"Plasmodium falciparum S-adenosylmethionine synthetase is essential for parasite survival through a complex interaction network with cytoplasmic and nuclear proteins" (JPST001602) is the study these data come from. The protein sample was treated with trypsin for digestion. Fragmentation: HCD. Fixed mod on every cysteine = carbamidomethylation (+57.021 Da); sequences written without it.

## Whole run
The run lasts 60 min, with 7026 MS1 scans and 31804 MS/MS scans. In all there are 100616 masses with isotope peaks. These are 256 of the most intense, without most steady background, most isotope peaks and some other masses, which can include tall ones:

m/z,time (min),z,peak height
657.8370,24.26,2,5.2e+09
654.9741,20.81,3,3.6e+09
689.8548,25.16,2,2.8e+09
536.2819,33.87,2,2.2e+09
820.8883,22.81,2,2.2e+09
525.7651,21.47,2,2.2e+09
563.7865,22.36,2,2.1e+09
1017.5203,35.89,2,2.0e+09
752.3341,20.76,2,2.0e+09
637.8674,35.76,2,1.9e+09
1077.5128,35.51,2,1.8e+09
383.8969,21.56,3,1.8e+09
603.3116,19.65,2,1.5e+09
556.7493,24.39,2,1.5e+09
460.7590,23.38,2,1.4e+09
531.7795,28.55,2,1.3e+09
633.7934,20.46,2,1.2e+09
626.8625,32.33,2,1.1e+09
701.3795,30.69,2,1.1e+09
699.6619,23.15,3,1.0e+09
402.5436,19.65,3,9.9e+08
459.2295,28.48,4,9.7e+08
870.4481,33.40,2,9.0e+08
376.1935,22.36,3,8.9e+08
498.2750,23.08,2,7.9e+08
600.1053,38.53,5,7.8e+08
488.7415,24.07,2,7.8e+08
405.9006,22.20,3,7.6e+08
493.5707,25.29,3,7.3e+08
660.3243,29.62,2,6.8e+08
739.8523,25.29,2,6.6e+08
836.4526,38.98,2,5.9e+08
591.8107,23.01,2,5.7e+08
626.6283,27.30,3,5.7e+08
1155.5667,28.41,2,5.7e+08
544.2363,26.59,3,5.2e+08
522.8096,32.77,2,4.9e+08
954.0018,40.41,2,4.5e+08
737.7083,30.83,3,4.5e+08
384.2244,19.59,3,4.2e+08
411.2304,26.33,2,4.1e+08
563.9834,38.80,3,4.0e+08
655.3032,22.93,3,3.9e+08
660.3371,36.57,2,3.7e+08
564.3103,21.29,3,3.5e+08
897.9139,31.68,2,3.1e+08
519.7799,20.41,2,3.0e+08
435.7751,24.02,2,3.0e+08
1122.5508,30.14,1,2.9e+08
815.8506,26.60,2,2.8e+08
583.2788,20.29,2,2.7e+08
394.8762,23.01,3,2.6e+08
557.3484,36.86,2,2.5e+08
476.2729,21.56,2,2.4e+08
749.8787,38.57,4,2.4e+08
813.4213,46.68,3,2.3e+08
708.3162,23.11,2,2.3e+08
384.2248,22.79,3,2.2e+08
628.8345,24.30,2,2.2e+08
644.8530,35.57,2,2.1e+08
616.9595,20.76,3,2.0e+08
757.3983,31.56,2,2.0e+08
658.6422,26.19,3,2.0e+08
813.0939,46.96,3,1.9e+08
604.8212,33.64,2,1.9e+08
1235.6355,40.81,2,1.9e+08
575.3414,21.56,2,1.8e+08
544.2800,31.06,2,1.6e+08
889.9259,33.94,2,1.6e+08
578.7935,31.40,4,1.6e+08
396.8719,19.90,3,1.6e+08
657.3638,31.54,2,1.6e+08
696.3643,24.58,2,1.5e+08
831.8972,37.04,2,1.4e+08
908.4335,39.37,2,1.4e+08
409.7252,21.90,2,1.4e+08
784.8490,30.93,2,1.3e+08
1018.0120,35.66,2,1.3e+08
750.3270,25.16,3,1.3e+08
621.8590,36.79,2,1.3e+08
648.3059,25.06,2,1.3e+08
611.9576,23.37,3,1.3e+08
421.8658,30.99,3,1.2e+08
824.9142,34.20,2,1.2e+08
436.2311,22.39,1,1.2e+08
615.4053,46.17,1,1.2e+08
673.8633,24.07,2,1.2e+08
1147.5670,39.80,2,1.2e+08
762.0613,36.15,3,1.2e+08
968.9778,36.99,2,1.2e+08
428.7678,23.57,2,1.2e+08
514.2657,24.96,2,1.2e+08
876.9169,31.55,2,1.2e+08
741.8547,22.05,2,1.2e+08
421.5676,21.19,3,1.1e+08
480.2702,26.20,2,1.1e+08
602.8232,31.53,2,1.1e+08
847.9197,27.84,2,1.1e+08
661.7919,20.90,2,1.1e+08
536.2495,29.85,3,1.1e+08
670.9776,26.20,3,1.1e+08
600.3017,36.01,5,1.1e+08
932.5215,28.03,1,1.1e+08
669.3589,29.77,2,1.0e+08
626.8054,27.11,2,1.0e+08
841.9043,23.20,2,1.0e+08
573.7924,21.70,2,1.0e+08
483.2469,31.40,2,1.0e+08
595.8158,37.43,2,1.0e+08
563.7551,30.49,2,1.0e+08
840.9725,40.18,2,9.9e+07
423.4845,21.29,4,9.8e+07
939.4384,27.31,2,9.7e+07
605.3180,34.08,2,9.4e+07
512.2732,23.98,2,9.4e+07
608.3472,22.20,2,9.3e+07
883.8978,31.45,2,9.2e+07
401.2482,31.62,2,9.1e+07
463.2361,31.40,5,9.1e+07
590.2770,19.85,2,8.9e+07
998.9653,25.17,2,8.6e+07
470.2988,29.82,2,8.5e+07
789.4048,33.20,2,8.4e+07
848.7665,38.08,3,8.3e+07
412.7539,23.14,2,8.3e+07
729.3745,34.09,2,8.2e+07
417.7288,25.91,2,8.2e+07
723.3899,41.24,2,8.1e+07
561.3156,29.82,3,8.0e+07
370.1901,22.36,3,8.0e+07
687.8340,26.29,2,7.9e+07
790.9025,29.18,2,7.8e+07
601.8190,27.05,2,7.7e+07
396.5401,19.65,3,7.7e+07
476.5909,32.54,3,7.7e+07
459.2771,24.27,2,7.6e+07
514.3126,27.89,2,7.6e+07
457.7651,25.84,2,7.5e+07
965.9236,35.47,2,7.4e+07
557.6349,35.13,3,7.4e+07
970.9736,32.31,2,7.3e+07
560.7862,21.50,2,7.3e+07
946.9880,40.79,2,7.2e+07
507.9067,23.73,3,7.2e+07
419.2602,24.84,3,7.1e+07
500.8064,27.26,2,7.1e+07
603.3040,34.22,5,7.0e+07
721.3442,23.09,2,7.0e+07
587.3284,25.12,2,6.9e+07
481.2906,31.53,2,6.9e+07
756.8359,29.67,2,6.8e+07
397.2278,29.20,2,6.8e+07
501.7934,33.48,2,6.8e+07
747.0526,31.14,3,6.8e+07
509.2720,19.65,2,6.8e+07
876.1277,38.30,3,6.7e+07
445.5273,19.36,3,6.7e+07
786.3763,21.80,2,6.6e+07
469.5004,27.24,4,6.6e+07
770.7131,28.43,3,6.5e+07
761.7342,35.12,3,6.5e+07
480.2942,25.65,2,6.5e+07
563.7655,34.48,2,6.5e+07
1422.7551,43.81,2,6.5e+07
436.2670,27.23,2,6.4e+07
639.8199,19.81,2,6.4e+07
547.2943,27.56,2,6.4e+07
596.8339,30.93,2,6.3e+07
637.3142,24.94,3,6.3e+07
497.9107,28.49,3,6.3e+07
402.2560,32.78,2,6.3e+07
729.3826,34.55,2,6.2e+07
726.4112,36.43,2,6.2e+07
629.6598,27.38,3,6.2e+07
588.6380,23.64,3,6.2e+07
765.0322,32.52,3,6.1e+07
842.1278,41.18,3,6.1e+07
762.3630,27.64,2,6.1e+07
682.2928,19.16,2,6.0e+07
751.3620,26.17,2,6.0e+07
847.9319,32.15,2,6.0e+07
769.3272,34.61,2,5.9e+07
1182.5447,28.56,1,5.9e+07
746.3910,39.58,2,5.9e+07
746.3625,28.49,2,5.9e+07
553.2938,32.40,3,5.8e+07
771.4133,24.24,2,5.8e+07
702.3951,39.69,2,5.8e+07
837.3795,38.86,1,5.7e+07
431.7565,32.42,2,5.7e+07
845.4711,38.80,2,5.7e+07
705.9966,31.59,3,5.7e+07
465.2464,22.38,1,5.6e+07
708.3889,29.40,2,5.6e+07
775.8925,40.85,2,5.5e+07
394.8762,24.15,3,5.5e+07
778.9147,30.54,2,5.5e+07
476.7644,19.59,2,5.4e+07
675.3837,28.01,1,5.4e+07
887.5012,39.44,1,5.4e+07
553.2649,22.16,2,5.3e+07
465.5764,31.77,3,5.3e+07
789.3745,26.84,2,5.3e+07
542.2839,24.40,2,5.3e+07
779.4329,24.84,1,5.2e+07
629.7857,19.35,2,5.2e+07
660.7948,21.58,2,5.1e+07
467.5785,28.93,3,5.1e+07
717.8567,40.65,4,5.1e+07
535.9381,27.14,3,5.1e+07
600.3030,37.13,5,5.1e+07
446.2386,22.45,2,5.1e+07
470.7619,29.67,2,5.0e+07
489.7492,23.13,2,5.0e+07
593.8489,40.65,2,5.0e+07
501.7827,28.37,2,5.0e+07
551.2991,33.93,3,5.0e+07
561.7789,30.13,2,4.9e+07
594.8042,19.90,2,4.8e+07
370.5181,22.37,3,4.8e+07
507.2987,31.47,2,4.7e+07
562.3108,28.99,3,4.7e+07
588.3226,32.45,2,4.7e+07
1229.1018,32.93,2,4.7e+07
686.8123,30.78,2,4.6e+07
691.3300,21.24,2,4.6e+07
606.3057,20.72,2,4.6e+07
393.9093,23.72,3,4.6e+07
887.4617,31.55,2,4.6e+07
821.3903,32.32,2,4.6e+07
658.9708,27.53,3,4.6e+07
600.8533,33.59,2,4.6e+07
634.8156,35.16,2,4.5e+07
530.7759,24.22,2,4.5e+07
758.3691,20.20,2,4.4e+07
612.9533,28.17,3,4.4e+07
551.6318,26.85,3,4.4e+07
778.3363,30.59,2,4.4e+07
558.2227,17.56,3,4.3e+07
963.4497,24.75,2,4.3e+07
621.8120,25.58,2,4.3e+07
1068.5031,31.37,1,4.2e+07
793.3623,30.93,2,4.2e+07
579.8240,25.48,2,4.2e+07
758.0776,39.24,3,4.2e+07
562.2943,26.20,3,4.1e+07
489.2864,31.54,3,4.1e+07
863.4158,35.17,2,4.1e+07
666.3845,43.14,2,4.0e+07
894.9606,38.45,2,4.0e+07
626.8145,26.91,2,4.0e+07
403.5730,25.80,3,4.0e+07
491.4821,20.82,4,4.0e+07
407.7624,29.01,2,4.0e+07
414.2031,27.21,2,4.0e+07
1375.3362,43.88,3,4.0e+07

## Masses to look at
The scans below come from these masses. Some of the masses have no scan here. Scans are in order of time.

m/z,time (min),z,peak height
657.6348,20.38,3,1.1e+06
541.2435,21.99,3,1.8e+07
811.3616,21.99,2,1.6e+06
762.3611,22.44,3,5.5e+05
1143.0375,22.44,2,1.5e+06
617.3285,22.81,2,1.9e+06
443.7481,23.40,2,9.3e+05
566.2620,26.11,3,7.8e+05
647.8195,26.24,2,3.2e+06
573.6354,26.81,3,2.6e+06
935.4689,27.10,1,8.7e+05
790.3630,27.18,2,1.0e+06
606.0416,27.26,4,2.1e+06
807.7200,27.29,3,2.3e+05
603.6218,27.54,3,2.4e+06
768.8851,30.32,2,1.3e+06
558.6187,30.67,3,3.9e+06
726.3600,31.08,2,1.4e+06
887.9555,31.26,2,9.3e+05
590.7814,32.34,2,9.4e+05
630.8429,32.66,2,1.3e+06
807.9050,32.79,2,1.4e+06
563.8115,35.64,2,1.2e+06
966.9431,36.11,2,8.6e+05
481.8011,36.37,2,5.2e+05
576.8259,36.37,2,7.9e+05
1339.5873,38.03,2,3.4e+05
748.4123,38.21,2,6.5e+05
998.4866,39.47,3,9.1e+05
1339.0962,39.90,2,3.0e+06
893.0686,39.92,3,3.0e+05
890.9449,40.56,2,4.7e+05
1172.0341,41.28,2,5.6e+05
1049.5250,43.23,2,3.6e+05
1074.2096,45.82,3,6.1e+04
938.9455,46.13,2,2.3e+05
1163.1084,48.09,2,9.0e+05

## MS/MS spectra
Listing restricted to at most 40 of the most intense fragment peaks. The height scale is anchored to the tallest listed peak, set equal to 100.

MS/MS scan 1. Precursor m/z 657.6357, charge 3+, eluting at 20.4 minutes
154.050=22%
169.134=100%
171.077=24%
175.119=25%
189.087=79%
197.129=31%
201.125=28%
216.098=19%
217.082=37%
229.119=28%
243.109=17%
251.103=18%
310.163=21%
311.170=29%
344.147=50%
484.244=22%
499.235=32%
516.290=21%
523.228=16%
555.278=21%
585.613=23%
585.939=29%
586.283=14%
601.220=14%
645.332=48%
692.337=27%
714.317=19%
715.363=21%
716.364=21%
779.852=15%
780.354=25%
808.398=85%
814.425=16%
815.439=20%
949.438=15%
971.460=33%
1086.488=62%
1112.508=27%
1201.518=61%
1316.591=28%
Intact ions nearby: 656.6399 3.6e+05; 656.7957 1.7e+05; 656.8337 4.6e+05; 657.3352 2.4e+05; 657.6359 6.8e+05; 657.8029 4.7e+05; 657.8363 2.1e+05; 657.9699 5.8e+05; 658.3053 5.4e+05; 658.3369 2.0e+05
Proposed sequence: SEPVNQGFYEQHASSYK
Probability: 99%
Alternative assignments: n/a
Marked peaks:
mz,ion
189.09,a2
217.08,b2
311.17,int PVN
1316.59,y11
1112.51,y9
692.34,y6
780.35,y13^2 13C
585.61,y15^3
484.24,y4
555.28,y5
714.32,y12-NH3^2
779.85,y13^2
949.44,y8

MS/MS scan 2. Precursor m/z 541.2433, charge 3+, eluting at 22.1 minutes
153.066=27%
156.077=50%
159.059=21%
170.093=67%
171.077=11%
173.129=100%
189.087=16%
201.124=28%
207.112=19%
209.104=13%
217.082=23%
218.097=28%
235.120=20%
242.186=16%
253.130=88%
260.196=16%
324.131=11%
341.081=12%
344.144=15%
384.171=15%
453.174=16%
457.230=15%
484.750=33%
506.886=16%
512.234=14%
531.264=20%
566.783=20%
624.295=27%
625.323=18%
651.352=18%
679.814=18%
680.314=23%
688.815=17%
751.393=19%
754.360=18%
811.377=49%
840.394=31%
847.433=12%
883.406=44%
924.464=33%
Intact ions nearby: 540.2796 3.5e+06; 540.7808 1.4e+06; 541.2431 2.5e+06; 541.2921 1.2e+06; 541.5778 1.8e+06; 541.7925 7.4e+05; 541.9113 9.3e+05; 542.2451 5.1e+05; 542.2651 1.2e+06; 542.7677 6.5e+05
Proposed sequence: NMEDAHICYNNLK
Probability: 99%
Alternative assignments: n/a
Marked peaks:
mz,ion
811.38,y6
924.46,y7
218.10,a2
624.30,y10^2
680.31,y11-NH3^2
531.26,y8^2
566.78,y9^2
679.81,y11-H2O^2
651.35,y5
688.82,y11^2
260.20,y2
453.17,int EDAH
242.19,y2-H2O
324.13,int DAH

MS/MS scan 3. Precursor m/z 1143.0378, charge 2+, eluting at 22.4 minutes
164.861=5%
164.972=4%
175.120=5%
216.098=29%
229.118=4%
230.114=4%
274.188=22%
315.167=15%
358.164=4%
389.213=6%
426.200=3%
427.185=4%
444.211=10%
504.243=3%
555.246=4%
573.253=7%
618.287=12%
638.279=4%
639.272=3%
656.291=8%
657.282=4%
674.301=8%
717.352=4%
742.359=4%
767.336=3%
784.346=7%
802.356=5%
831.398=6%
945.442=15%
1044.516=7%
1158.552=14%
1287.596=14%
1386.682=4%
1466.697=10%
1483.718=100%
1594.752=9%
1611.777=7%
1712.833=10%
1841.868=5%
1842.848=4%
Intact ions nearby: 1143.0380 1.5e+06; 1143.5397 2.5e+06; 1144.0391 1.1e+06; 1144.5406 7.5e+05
Proposed sequence: TNVEETQPVENVNNVNDDVR
Probability: 99%
Alternative assignments: n/a
Marked peaks:
mz,ion
1483.72,y13
216.10,b2
274.19,y2
945.44,y8
315.17,b3
1287.60,y11
1158.55,y10
618.29,y5
1712.83,y15
444.21,b4
1466.70,y13-NH3
1594.75,y14-NH3
656.29,b6-H2O
674.30,b6
573.25,b5
1611.78,y14
1044.52,y9
784.35,b7-H2O
389.21,y3
831.40,y7
175.12,y1
1841.87,y16
802.36,b7
229.12,int VE
358.16,int VEE
717.35,y6
427.19,b4-NH3
555.25,b5-H2O
742.36,y13^2
230.11,int TQ
504.24,y4
426.20,b4-H2O

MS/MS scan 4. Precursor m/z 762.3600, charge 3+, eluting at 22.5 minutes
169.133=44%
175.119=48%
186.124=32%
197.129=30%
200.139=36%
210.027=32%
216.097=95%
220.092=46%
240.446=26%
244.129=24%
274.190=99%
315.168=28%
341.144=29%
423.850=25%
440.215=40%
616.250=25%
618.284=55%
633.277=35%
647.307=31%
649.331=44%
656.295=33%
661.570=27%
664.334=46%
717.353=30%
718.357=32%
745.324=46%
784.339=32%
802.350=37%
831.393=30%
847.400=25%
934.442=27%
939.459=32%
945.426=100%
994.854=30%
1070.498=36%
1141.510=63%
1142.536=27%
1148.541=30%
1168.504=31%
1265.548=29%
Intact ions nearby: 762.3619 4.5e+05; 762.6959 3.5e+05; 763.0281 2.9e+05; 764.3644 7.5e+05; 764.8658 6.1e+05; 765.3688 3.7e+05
The same neutral mass as scan 3, at another charge and at about the same time. Shared peaks include scan 3's b3, b7, y1, y2, y5, y6, y7 and y8.
Proposed sequence: TNVEETQPVENVNNVNDDVR
Probability: 90%
Alternative assignments: n/a
Marked peaks:
mz,ion
945.43,y8
274.19,y2
216.10,b2
1141.51,y10-NH3
618.28,y5
175.12,y1
169.13,int PV-CO
440.22,int PVEN
802.35,b7
656.30,b6-H2O
784.34,b7-H2O
831.39,y7
197.13,int PV
717.35,y6
315.17,b3

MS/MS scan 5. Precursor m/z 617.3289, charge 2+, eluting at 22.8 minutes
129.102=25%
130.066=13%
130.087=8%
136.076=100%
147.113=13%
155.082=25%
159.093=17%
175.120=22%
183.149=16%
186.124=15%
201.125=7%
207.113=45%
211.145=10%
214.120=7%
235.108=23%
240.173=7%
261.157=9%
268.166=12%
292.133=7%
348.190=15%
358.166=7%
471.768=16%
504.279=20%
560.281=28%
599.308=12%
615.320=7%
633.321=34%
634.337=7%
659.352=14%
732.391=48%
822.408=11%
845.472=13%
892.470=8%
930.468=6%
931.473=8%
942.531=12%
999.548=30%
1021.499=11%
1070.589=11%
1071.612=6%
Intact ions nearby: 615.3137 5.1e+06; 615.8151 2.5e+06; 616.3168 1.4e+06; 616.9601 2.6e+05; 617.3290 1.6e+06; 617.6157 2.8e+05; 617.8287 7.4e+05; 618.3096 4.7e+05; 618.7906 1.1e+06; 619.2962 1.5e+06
Proposed sequence: YAGPIVEGVSNK
Probability: 99%
Alternative assignments: n/a
Marked peaks:
mz,ion
136.08,imm(Y)
732.39,y7
207.11,a2
633.32,y6
999.55,y10
129.10,y1-H2O
155.08,int GP
235.11,b2
504.28,y5
471.77,y9^2
183.15,int PI-CO
348.19,y3
147.11,y1
845.47,y8
268.17,int GPI
942.53,y9
1070.59,y11
211.15,int PI
261.16,y2
130.09,y1-NH3
292.13,b3
615.32,y6-H2O

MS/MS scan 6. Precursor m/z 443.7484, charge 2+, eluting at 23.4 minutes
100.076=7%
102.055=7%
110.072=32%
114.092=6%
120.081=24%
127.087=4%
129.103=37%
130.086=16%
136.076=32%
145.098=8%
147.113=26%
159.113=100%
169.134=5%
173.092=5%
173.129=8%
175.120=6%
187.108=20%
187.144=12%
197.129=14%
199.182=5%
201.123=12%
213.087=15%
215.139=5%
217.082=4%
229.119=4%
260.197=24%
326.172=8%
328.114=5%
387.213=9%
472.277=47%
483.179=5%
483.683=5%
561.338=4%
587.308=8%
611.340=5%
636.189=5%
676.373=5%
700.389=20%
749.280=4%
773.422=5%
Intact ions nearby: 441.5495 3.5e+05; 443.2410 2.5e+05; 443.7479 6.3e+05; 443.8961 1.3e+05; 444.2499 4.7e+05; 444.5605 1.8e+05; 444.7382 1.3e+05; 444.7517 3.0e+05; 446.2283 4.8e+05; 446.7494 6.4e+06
Proposed sequence: SVIDPDLK
Probability: 99%
Alternative assignments: n/a
Marked peaks:
mz,ion
159.11,a2
472.28,y4
129.10,y1-H2O
147.11,y1
260.20,y2
700.39,y6
187.11,b2
130.09,y1-NH3
213.09,int DP
201.12,int ID-CO
587.31,y5
326.17,int IDP
328.11,int DPD
229.12,int ID

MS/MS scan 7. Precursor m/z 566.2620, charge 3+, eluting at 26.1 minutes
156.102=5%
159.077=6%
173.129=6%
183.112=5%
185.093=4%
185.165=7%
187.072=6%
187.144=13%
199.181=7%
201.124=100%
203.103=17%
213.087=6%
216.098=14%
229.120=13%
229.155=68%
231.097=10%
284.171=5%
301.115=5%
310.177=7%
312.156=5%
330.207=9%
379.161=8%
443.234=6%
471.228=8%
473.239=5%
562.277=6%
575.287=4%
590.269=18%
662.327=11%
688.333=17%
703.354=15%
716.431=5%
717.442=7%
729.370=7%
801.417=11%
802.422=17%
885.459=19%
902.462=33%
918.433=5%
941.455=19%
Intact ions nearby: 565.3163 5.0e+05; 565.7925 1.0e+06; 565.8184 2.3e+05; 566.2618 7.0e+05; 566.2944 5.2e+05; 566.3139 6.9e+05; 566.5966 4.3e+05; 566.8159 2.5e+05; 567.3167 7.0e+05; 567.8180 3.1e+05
Proposed sequence: TETNYFPDSMNLHK
Probability: 90%
Alternative assignments: n/a
Marked peaks:
mz,ion
941.46,y8
203.10,a2
231.10,b2
471.23,y8^2
729.37,y6
213.09,b2-H2O
284.17,y2

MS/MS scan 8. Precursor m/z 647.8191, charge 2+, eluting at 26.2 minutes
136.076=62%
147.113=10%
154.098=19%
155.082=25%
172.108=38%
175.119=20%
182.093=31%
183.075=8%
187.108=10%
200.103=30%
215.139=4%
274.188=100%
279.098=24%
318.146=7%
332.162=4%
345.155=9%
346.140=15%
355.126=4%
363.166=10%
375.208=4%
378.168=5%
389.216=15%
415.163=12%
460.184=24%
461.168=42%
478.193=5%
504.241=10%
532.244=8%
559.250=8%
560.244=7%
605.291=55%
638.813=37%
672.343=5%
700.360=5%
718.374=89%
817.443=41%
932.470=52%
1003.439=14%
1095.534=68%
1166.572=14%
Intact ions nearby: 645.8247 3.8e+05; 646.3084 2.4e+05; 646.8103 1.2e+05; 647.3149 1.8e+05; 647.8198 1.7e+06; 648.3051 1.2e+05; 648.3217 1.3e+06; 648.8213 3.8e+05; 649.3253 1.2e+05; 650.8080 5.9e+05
Proposed sequence: QAYDVLTDDVR
Probability: 99%
Alternative assignments: n/a
Marked peaks:
mz,ion
274.19,y2
718.37,y6
1095.53,y9
136.08,imm(Y)
605.29,y5
932.47,y8
461.17,b4-NH3
817.44,y7
172.11,a2
638.81,prec-H2O^2
182.09,b2-H2O
200.10,b2
460.18,b4-H2O
279.10,int YD
175.12,y1
389.22,y3
346.14,b3-NH3
1166.57,y10
1003.44,b9-H2O
504.24,y4
363.17,b3
345.16,b3-H2O
183.08,b2-NH3
559.25,b5-H2O
700.36,y6-H2O
478.19,b4
378.17,int YDV
672.34,b6-H2O
215.14,int LT

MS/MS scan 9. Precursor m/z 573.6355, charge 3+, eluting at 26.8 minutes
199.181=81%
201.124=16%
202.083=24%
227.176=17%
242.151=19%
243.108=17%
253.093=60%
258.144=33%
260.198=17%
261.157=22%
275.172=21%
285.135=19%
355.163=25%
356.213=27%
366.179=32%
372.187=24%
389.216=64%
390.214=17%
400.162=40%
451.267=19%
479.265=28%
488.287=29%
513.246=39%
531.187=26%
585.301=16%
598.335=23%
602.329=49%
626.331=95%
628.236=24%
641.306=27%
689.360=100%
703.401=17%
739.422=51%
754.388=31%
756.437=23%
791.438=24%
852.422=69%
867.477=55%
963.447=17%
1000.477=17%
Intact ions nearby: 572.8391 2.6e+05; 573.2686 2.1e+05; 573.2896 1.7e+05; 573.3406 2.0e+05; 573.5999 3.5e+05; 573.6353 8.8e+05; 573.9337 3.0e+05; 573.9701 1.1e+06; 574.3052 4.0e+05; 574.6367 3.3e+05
Proposed sequence: IIDHFLQYSNVNQK
Probability: 99%
Alternative assignments: n/a
Marked peaks:
mz,ion
689.36,y6
626.33,b5
199.18,a2
852.42,y7
389.22,y3
253.09,int DH
867.48,b7
739.42,b6
602.33,y5
400.16,int DHF
513.25,int IDHF
258.14,y2-NH3
366.18,int IDH
488.29,y4
479.27,b4
202.08,int SN
372.19,y3-NH3
598.34,a5
275.17,y2
242.15,int LQ
285.14,int HF
451.27,a4
227.18,b2
243.11,int NQ
963.45,y8-NH3
585.30,y5-NH3

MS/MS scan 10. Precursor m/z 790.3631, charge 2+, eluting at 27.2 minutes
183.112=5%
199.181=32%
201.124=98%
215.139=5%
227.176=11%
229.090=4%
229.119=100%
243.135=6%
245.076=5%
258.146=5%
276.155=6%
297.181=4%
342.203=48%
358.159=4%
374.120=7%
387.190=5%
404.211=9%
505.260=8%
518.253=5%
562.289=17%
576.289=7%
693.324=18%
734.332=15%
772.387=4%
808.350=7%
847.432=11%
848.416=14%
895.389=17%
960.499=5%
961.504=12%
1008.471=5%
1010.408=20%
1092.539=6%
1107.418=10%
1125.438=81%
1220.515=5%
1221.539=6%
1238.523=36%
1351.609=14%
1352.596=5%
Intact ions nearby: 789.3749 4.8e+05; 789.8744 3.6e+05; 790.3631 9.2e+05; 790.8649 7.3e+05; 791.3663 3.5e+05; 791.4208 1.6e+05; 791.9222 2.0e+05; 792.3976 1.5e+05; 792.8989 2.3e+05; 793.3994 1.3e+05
Proposed sequence: DILIDDSDMGTQEK
Probability: 99%
Alternative assignments: n/a
Marked peaks:
mz,ion
229.12,b2
201.12,a2
1125.44,y10
342.20,b3
1238.52,y11
199.18,int IL-CO
1010.41,y9
693.32,y6
895.39,y8
562.29,y5
1351.61,y12
227.18,int IL
1107.42,y10-H2O
404.21,y3
505.26,y4
808.35,y7
276.16,y2
1220.52,y11-H2O
387.19,y3-NH3
258.15,y2-H2O

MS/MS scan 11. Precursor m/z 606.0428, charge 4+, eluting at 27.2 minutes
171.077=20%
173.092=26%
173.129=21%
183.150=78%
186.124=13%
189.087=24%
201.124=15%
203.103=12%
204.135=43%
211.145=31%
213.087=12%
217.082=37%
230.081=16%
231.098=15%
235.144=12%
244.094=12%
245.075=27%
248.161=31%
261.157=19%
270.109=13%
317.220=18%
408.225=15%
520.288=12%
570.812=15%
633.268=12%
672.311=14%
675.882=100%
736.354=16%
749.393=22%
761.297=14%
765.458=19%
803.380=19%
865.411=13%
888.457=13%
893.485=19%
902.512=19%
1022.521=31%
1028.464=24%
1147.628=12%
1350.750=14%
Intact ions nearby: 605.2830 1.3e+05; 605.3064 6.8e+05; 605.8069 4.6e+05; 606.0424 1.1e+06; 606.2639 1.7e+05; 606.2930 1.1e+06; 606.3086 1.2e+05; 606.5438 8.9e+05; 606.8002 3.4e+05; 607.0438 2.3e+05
Proposed sequence: ATDETENYM[Oxidation]PLTHHYATLLGK
Probability: 99%
Alternative assignments: n/a
Marked peaks:
mz,ion
675.88,y12^2
204.14,y2
173.09,b2
749.39,y13^2
765.46,y7
902.51,y8
317.22,y3
570.81,y10^2
1350.75,y12
761.30,b7
186.12,y2-H2O
270.11,b3-H2O
520.29,y9^2

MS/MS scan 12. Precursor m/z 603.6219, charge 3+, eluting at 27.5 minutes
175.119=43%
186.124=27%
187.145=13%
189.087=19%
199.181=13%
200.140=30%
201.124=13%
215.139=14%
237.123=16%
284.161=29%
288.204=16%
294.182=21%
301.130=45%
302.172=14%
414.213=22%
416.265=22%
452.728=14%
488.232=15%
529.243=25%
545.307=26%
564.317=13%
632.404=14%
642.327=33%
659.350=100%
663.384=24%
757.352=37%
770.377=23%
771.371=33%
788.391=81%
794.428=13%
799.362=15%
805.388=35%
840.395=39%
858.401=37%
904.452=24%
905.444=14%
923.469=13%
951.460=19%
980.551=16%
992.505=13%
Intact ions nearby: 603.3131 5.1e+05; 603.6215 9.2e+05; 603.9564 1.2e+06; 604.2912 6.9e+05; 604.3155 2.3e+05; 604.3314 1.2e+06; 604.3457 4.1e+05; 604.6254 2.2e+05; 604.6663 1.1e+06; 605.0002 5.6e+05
Proposed sequence: YHLDLDTYENEQIR
Probability: 99%
Alternative assignments: n/a
Marked peaks:
mz,ion
659.35,y5
788.39,y6
301.13,b2
175.12,y1
840.40,b7-H2O
757.35,b6
858.40,b7
642.33,b5
771.37,y6-NH3
545.31,y4
529.24,b4
770.38,y6-H2O
416.27,y3
414.21,b3
951.46,y7
288.20,y2
Likely co-fragmented peptide: AILHEVMEQQTVTIAK, 3+, precursor 604.33. Ions: b5 564.32, y6 632.40, b6 663.38, b7 794.43, b8 923.47

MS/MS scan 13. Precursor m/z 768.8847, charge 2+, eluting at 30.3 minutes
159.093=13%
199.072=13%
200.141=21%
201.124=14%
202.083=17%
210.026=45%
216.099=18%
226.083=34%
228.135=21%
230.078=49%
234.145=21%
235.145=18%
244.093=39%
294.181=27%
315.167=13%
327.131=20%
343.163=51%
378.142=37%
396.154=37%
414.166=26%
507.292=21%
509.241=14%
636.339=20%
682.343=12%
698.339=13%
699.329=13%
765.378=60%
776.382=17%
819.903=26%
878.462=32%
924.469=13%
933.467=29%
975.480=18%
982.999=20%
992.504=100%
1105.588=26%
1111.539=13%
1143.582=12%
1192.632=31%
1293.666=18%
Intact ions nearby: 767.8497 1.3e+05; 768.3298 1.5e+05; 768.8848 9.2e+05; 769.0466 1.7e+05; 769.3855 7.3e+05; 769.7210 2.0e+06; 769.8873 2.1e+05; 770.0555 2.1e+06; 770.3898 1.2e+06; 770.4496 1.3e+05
Proposed sequence: ENTSINIEENVFK
Probability: 99%
Alternative assignments: n/a
Marked peaks:
mz,ion
992.50,y8
765.38,y6
343.16,int ENV
244.09,b2
226.08,b2-H2O
878.46,y7
294.18,y2
414.17,b4-H2O
1105.59,y9
200.14,int IN-CO
507.29,y4
228.14,int IN
327.13,b3-H2O
636.34,y5
975.48,y8-NH3
216.10,a2
1293.67,y11
201.12,int SI
315.17,int SIN

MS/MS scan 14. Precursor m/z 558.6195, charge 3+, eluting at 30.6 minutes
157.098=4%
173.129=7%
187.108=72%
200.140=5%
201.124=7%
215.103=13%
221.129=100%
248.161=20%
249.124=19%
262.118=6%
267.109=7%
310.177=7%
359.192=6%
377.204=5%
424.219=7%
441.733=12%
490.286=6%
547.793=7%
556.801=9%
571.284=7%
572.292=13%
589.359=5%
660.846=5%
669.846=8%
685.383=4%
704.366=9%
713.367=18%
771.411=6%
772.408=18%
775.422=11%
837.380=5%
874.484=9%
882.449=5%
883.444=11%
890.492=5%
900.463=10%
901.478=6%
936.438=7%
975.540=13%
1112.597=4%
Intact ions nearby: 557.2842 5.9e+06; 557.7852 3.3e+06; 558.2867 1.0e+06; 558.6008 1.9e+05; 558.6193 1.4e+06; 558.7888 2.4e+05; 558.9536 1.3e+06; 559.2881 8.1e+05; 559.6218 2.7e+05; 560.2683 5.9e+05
Proposed sequence: TFSPEHTVADVLETK
Probability: 99%
Alternative assignments: n/a
Marked peaks:
mz,ion
221.13,a2
187.11,int DV-CO
248.16,y2
249.12,b2
713.37,y13^2
975.54,y9
215.10,int DV
775.42,y7
874.48,y8
704.37,y13-H2O^2
556.80,y10^2
669.85,y12^2
547.79,y10-H2O^2
173.13,int TV-CO
267.11,int EH
201.12,int TV
359.19,y3-H2O
490.29,y4
589.36,y5
660.85,y12-H2O^2
377.20,y3
1112.60,y10

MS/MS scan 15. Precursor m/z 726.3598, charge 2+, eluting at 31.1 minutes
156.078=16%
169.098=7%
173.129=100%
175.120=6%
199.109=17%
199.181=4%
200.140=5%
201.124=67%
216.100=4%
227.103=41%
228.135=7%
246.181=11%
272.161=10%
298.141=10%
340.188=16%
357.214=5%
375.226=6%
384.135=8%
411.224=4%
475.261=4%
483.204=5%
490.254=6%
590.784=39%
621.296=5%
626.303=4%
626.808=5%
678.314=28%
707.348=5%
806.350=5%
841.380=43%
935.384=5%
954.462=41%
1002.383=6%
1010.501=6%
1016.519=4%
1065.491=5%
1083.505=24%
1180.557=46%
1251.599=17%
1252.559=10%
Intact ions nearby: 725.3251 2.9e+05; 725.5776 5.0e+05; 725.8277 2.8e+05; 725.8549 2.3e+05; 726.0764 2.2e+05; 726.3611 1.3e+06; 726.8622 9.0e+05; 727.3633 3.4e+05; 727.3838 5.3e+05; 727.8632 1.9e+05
Proposed sequence: SIAPELYGMDEVK
Probability: 99%
Alternative assignments: n/a
Marked peaks:
mz,ion
173.13,a2
201.12,b2
1180.56,y10
841.38,y7
227.10,int PE
954.46,y8
590.78,y10^2
678.31,y6
1083.51,y9
199.11,int PE-CO
1251.60,y11
340.19,int PEL
246.18,y2
272.16,b3
298.14,int APE
169.10,int AP
490.25,y4
375.23,y3
357.21,y3-H2O
1065.49,y9-H2O
621.30,y5
626.81,y11^2 13C
411.22,int IAPE
626.30,y11^2

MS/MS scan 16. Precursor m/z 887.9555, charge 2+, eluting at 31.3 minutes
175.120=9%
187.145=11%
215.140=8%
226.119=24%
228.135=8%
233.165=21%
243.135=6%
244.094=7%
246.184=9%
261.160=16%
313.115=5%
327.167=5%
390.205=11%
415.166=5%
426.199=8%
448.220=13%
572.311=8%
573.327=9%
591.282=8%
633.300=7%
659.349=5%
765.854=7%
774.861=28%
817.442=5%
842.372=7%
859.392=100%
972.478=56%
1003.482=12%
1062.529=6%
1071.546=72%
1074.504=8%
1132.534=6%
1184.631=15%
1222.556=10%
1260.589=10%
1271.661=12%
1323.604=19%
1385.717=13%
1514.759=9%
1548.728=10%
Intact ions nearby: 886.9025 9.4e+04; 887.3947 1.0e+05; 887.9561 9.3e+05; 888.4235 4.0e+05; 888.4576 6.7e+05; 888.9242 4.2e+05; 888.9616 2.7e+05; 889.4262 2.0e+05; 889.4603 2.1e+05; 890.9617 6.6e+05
Proposed sequence: FLENSIVLPENETNR
Probability: 99%
Alternative assignments: n/a
Marked peaks:
mz,ion
859.39,y7
1071.55,y9
972.48,y8
233.17,a2
261.16,b2
1184.63,y10
1385.72,b12
1271.66,y11
390.21,b3
175.12,y1
1514.76,y13
215.14,int LE-CO
591.28,b5
244.09,int EN
842.37,y7-NH3
633.30,y5
243.14,int LE

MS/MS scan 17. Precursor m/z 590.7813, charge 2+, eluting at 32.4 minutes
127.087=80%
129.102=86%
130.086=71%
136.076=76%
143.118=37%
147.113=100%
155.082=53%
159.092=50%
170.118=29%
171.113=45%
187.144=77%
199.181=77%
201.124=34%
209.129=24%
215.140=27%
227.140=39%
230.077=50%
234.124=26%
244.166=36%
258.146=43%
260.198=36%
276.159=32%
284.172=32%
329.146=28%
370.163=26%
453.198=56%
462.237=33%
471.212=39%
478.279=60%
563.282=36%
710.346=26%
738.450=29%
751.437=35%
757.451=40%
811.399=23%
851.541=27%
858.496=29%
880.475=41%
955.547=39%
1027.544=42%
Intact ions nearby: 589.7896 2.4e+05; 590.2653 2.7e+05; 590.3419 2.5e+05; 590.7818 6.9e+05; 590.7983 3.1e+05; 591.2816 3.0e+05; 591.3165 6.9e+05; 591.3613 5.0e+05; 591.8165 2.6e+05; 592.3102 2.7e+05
Proposed sequence: not identified

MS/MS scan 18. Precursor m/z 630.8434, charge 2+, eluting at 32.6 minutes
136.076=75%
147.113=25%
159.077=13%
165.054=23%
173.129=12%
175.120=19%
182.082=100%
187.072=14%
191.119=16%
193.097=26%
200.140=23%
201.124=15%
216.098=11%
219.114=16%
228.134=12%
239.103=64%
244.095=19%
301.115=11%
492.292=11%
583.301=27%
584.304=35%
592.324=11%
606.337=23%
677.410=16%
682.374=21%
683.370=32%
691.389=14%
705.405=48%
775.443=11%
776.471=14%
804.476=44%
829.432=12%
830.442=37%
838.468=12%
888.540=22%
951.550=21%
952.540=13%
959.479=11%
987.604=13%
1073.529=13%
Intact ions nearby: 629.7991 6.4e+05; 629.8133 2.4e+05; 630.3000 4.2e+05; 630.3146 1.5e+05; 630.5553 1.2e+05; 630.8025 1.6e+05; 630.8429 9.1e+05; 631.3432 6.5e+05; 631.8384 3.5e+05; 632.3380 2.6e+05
Proposed sequence: IGAIHNVVFAGY
Probability: 99%
Alternative assignments: n/a
Marked peaks:
mz,ion
182.08,y1
136.08,imm(Y)
239.10,y2
705.41,b7
804.48,b8
606.34,b6
951.55,b9
677.41,a7
219.11,int FA
191.12,int FA-CO
492.29,b5

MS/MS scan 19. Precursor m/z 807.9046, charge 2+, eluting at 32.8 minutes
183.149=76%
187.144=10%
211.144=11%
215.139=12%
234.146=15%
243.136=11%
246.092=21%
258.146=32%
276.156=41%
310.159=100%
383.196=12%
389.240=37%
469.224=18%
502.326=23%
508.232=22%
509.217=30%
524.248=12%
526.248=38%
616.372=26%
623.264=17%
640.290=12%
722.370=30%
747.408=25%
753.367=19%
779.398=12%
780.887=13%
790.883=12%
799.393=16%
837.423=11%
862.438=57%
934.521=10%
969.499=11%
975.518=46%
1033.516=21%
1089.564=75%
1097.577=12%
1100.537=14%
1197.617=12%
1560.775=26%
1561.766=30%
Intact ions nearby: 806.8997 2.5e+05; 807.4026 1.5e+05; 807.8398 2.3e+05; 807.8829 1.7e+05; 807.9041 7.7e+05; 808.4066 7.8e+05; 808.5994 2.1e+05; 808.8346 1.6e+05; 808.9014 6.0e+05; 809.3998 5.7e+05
Proposed sequence: GNK[Biotin]NLDMNLLEK
Probability: 90%
Alternative assignments: n/a
Marked peaks:
mz,ion
1089.56,y9
862.44,y7
975.52,y8
276.16,y2
526.25,b3
389.24,y3
258.15,y2-H2O
509.22,b3-NH3
722.37,y10^2
616.37,y5
747.41,y6
502.33,y4
508.23,b3-H2O
246.09,int MN
753.37,b5
469.22,int NK[Biotin]
623.26,b4-NH3
799.39,prec-NH3^2
779.40,y11^2
640.29,b4
215.14,int LE-CO
243.14,int LE

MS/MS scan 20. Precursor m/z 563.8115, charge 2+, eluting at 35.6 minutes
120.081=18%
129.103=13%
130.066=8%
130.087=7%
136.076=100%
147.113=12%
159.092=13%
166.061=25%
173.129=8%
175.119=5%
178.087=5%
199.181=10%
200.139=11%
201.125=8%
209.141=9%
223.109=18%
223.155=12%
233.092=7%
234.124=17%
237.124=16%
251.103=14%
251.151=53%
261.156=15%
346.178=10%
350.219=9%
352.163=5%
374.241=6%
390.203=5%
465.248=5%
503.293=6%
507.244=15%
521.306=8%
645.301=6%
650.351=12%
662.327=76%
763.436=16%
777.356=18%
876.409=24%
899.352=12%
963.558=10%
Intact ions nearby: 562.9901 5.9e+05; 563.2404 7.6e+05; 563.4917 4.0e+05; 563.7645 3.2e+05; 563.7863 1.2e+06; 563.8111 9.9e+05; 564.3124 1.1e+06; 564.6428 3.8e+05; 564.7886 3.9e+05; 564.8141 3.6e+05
Proposed sequence: YSLIEFINK
Probability: 99%
Alternative assignments: n/a
Marked peaks:
mz,ion
136.08,imm(Y)
120.08,imm(F)
223.11,a2
763.44,y6
261.16,y2
251.10,b2
129.10,y1-H2O
650.35,y5
147.11,y1
963.56,y8
346.18,b3-H2O
521.31,y4
130.09,y1-NH3
233.09,b2-H2O
374.24,y3
390.20,int IEF
Likely co-fragmented peptide: LHVDPENFR, 2+, precursor 563.79. Ions: y1 175.12, b2 251.15, b3 350.22, b4 465.25, y5 662.33, y6 777.36

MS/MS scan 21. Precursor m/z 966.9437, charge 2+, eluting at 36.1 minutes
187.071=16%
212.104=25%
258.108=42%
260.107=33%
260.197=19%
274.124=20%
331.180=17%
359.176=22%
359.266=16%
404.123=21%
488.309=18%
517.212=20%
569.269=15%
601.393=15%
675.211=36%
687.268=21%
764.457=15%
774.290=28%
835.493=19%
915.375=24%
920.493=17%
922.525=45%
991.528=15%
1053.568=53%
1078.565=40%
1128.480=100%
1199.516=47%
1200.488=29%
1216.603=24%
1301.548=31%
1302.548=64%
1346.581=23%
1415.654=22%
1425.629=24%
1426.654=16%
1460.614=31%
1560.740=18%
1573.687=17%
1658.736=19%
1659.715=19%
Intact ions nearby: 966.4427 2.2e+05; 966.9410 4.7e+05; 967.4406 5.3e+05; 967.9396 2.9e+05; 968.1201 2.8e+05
Proposed sequence: GNSNDDNYMSAYLEVIK
Probability: 99%
Alternative assignments: n/a
Marked peaks:
mz,ion
1053.57,y9
922.53,y8
835.49,y7
260.20,y2
488.31,y4
1560.74,y13
359.27,y3
764.46,y6
601.39,y5

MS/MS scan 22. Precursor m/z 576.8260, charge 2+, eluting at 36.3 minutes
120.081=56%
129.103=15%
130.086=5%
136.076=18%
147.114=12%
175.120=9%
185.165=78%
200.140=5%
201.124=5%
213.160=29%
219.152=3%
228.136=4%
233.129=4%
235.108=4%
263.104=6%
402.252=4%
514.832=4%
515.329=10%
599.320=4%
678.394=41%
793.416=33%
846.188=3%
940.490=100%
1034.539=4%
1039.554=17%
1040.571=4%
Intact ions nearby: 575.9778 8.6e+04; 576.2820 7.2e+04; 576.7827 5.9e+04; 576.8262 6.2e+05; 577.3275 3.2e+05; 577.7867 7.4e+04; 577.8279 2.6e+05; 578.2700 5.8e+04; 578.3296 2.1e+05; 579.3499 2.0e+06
Proposed sequence: IVFDYLNIR
Probability: 99%
Alternative assignments: n/a
Marked peaks:
mz,ion
940.49,y7
185.17,a2
120.08,imm(F)
678.39,y5
793.42,y6
213.16,b2
136.08,imm(Y)
1039.55,y8
515.33,y4
175.12,y1
263.10,int FD
200.14,int LN-CO
402.25,y3
235.11,int FD-CO
228.14,int LN

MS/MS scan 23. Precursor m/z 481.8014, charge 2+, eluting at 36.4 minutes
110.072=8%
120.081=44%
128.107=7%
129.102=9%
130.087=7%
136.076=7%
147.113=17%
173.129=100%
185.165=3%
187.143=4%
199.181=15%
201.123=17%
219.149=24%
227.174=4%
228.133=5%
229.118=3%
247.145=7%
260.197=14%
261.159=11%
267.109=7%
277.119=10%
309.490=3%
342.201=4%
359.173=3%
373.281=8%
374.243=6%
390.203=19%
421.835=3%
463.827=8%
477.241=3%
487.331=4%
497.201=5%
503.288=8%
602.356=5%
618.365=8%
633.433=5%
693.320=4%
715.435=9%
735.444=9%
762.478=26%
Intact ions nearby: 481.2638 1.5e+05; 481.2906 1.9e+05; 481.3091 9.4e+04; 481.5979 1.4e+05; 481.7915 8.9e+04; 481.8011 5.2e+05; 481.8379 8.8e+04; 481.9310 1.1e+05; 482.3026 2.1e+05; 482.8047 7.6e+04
Proposed sequence: SIEFIIIK
Probability: 99%
Alternative assignments: n/a
Marked peaks:
mz,ion
173.13,a2
120.08,imm(F)
762.48,y6
390.20,int IEF
147.11,y1
201.12,b2
199.18,int II-CO
260.20,y2
261.16,int FI
277.12,int EF
129.10,y1-H2O
503.29,int IEFI
373.28,y3
130.09,y1-NH3
374.24,int FII
633.43,y5
227.17,int II
487.33,int FIII

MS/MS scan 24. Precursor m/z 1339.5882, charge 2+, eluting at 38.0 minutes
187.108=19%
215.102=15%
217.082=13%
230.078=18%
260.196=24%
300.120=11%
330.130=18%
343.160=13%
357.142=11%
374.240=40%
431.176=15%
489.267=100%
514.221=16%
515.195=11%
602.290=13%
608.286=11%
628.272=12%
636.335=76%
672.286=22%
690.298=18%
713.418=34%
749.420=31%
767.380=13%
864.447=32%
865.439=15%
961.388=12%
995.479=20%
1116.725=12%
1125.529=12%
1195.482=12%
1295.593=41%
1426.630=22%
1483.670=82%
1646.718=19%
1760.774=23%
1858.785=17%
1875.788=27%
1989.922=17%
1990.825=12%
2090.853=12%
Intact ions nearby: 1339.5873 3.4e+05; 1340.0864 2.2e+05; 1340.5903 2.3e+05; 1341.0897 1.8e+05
Proposed sequence: DVDTTGTLDNYGMGNEMDIFN[Deamidated]NLK
Probability: 90%
Alternative assignments: DVDTTGTLDNYGMGNEMDIFNN[Deamidated]LK, 5%
The doubt is over which residue is modified.
Marked peaks (first sequence):
mz,ion
489.27,y4
636.34,y5
1295.59,y11
374.24,y3
864.45,y7
749.42,y6
1875.79,y16
260.20,y2
1760.77,y15
672.29,b7-H2O
1426.63,y12
995.48,y8
1646.72,y14
187.11,a2
690.30,b7
230.08,int DN
330.13,b3
215.10,b2
431.18,b4
217.08,int DT
343.16,int LDN

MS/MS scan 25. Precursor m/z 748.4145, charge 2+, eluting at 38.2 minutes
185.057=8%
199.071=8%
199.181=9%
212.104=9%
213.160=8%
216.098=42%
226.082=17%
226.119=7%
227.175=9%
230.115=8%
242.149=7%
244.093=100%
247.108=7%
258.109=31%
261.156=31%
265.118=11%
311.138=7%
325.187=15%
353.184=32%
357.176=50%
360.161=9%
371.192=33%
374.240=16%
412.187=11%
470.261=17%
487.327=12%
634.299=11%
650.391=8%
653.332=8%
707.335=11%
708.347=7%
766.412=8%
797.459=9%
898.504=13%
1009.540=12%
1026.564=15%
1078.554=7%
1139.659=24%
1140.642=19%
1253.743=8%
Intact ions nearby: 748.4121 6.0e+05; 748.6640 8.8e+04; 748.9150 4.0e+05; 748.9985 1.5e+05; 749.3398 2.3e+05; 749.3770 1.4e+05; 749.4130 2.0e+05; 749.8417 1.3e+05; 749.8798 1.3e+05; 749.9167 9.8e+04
Proposed sequence: NEILQTFYLINK
Probability: 99%
Alternative assignments: n/a
Marked peaks:
mz,ion
244.09,b2
357.18,b3
216.10,a2
261.16,y2
1139.66,y9
226.08,b2-H2O
470.26,b4
374.24,y3
1026.56,y8
898.50,y7
487.33,y4
1009.54,y8-NH3
412.19,int TFY
227.18,int IL
797.46,y6
212.10,int QT-H2O
199.18,int IL-CO
650.39,y5
230.12,int QT
242.15,int LQ
311.14,int FY

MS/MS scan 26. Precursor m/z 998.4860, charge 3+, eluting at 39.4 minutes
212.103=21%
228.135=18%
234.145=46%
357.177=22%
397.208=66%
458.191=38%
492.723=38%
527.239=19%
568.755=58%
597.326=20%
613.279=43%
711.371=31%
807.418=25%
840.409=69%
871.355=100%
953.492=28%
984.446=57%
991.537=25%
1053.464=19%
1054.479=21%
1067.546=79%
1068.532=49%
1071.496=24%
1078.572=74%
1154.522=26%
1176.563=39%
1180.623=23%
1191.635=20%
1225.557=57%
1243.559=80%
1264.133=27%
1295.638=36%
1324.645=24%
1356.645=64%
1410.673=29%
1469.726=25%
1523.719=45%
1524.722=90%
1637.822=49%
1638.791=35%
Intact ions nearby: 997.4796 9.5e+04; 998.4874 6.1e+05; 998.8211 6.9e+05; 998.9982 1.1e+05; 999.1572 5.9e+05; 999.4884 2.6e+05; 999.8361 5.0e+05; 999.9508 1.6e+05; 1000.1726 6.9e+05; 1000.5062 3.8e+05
Proposed sequence: EIHFDDNISTAIINDDINIENSIYSK
Probability: 99%
Alternative assignments: n/a
Marked peaks:
mz,ion
871.36,b7
1524.72,y13
1243.56,b11
1067.55,y9
840.41,y7
397.21,y3
1356.65,b12
1225.56,b11-H2O
984.45,b8
1637.82,y14
1068.53,b19-H2O^2
234.15,y2
613.28,b11-H2O^2
1176.56,y21^2
492.72,b8^2
458.19,int DDNI
1295.64,y11
711.37,y6
1410.67,y12
953.49,y8
1154.52,b10-H2O
1469.73,b13
1180.62,y10
357.18,int NIE
597.33,y5
1053.46,b9-H2O
527.24,b9-H2O^2
228.14,int NI

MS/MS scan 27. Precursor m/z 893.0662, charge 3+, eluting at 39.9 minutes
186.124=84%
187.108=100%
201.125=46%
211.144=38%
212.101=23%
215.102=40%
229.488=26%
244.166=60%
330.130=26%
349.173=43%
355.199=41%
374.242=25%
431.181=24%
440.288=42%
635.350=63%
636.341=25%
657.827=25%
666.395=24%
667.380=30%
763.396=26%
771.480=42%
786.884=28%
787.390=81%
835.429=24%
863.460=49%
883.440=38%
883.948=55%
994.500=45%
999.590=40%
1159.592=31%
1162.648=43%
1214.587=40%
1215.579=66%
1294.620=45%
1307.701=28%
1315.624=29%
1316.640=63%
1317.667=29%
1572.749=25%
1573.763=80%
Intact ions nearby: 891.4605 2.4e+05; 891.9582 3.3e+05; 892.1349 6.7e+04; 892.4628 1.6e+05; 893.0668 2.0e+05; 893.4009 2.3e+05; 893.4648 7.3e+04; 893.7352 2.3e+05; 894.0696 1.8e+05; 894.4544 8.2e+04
Relative to scan 24, this peptide measures about 0.99 Da lighter. The peaks in common include that scan's b2, b3, b4 and y3. Shifted by that mass: scan 24's y5 to 635.35, y7 to 863.46, y8 to 994.50, y11 to 1294.62.
Proposed sequence: DVDTTGTLDNYGMGNEMDIFNNLK
Probability: 90%
Alternative assignments: n/a
Marked peaks:
mz,ion
187.11,a2
635.35,y5
863.46,y7
1294.62,y11
994.50,y8
215.10,b2
330.13,b3
374.24,y3
431.18,b4

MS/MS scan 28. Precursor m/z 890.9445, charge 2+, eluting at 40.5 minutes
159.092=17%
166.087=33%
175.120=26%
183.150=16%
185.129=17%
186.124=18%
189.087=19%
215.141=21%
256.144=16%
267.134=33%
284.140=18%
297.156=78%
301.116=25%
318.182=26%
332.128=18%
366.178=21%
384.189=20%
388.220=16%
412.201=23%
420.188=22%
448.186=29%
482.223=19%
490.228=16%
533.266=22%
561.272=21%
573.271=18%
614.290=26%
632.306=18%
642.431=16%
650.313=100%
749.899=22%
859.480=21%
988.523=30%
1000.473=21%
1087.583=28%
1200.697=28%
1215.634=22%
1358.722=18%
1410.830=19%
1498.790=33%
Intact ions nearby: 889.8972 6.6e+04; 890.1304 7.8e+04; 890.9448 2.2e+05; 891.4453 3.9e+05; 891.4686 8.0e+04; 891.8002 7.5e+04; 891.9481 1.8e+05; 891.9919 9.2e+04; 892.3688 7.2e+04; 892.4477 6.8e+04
Proposed sequence: ADNFLLENTLPAQSTF
Probability: 90%
Alternative assignments: n/a
Marked peaks:
mz,ion
650.31,y6
297.16,int PAQ
267.13,y2
166.09,y1
448.19,b4
301.12,b3
420.19,a4
561.27,b5
1000.47,b9-H2O
384.19,int PAQS
482.22,y4
632.31,y6-H2O

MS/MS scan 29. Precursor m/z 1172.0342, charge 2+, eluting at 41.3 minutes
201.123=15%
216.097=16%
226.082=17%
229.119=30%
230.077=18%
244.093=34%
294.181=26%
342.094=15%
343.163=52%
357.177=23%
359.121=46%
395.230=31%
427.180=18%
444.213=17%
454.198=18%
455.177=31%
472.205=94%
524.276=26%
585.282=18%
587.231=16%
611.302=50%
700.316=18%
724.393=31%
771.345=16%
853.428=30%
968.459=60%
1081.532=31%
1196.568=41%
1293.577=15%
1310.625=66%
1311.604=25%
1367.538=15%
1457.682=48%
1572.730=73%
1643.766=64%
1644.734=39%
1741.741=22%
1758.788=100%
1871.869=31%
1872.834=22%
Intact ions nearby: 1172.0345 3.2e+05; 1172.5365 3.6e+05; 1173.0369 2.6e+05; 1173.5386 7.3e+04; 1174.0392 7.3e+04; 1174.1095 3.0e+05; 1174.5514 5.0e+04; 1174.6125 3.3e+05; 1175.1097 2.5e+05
Proposed sequence: IDNELDADFNDLDELSETFK
Probability: 99%
Alternative assignments: n/a
Marked peaks:
mz,ion
1758.79,y15
472.21,b4
1572.73,y13
1310.63,y11
1643.77,y14
968.46,y8
343.16,b3
611.30,y5
1457.68,y12
359.12,int DNE
1196.57,y10
244.09,int NE
395.23,y3
455.18,b4-NH3
1871.87,y16
724.39,y6
1081.53,y9
229.12,b2
853.43,y7
524.28,y4
294.18,y2
357.18,int NEL
1741.74,y15-NH3
585.28,b5
230.08,int DN
700.32,b6
454.20,b4-H2O
444.21,a4
226.08,int NE-H2O
771.35,b7
216.10,int NE-CO
201.12,a2
1293.58,y11-NH3

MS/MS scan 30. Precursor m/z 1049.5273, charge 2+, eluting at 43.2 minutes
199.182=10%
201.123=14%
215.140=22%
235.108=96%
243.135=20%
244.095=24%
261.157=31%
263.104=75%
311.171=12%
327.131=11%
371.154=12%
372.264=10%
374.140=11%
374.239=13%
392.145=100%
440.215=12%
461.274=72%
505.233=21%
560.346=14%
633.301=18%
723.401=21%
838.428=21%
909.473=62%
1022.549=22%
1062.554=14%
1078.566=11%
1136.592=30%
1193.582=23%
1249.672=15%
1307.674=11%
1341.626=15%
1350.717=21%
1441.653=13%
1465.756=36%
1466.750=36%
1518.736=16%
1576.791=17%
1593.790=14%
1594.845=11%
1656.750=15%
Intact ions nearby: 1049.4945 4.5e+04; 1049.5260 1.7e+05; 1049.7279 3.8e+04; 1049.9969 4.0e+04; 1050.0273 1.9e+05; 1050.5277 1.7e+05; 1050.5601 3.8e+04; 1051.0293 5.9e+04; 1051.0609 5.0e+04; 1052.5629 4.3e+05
Proposed sequence: DFELQDTLNIADYVSLNK
Probability: 99%
Alternative assignments: n/a
Marked peaks:
mz,ion
392.15,b3
235.11,a2
263.10,b2
461.27,y4
909.47,y8
1466.75,y13 13C
1465.76,y13
261.16,y2
1136.59,y10
244.10,int QD
215.14,int TL
1022.55,y9
505.23,b4
838.43,y7
1350.72,y12
723.40,y6
243.14,int EL
1576.79,y14-NH3
1249.67,y11
1593.79,y14
201.12,int SL
560.35,y5
374.24,y3
374.14,b3-H2O

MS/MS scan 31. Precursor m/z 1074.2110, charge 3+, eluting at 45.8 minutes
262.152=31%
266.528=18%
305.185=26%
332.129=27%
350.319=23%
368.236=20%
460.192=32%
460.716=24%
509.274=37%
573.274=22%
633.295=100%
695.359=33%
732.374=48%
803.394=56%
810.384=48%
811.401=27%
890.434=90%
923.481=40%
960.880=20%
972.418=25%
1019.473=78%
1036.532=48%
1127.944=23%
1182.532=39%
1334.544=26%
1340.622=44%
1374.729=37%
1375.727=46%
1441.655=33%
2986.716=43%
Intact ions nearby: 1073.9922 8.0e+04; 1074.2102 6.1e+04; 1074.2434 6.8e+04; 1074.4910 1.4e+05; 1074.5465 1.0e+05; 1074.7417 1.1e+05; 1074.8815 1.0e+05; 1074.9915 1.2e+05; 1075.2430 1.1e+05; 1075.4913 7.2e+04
Proposed sequence: DLKPENILYVDNTEDSPIQIIDWGFASK
Probability: 60%
Alternative assignments: n/a
Marked peaks:
mz,ion
1036.53,y9
810.38,y7
1375.73,y12 13C
923.48,y8
1374.73,y12
509.27,y5
695.36,y6
305.19,y3

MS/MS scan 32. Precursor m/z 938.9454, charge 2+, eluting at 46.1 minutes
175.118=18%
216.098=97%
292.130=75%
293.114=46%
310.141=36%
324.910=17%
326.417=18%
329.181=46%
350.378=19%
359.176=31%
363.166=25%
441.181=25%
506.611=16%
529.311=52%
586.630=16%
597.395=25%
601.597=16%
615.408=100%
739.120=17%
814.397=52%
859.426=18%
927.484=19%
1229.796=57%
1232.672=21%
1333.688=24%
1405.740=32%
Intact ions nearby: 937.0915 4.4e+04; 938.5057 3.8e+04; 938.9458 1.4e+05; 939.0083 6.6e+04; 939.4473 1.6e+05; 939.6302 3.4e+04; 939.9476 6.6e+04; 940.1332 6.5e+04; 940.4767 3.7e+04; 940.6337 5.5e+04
Proposed sequence: TNILDQEIFTNFMQY
Probability: 90%
Alternative assignments: n/a
Marked peaks:
mz,ion
216.10,b2
292.13,y2-H2O
814.40,b7
329.18,b3
293.11,y2-NH3
310.14,y2
441.18,y3
363.17,int FTN
927.48,b8

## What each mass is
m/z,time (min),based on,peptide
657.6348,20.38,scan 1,SEPVNQGFYEQHASSYK
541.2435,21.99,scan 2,NMEDAHICYNNLK
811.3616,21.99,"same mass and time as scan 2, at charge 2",NMEDAHICYNNLK
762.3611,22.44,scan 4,TNVEETQPVENVNNVNDDVR
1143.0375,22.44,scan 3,TNVEETQPVENVNNVNDDVR
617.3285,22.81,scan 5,YAGPIVEGVSNK
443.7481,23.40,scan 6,SVIDPDLK
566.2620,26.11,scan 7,TETNYFPDSMNLHK
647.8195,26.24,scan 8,QAYDVLTDDVR
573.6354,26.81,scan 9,IIDHFLQYSNVNQK
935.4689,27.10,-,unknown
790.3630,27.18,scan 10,DILIDDSDMGTQEK
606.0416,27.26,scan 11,ATDETENYM[Oxidation]PLTHHYATLLGK
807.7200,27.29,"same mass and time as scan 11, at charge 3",ATDETENYM[Oxidation]PLTHHYATLLGK
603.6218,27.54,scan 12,YHLDLDTYENEQIR
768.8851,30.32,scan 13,ENTSINIEENVFK
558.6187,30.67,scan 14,TFSPEHTVADVLETK
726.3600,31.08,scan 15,SIAPELYGMDEVK
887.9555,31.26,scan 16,FLENSIVLPENETNR
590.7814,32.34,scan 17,unknown
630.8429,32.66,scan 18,IGAIHNVVFAGY
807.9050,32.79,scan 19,GNK[Biotin]NLDMNLLEK
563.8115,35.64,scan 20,YSLIEFINK
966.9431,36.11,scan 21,GNSNDDNYMSAYLEVIK
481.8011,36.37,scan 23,SIEFIIIK
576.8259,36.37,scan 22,IVFDYLNIR
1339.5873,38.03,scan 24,DVDTTGTLDNYGMGNEMDIFN[Deamidated]NLK (site uncertain)
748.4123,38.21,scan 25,NEILQTFYLINK
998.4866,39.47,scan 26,EIHFDDNISTAIINDDINIENSIYSK
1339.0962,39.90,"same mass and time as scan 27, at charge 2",DVDTTGTLDNYGMGNEMDIFNNLK
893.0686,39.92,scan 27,DVDTTGTLDNYGMGNEMDIFNNLK
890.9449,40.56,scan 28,ADNFLLENTLPAQSTF
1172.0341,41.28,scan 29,IDNELDADFNDLDELSETFK
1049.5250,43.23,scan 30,DFELQDTLNIADYVSLNK
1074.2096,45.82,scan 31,DLKPENILYVDNTEDSPIQIIDWGFASK (uncertain)
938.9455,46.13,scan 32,TNILDQEIFTNFMQY
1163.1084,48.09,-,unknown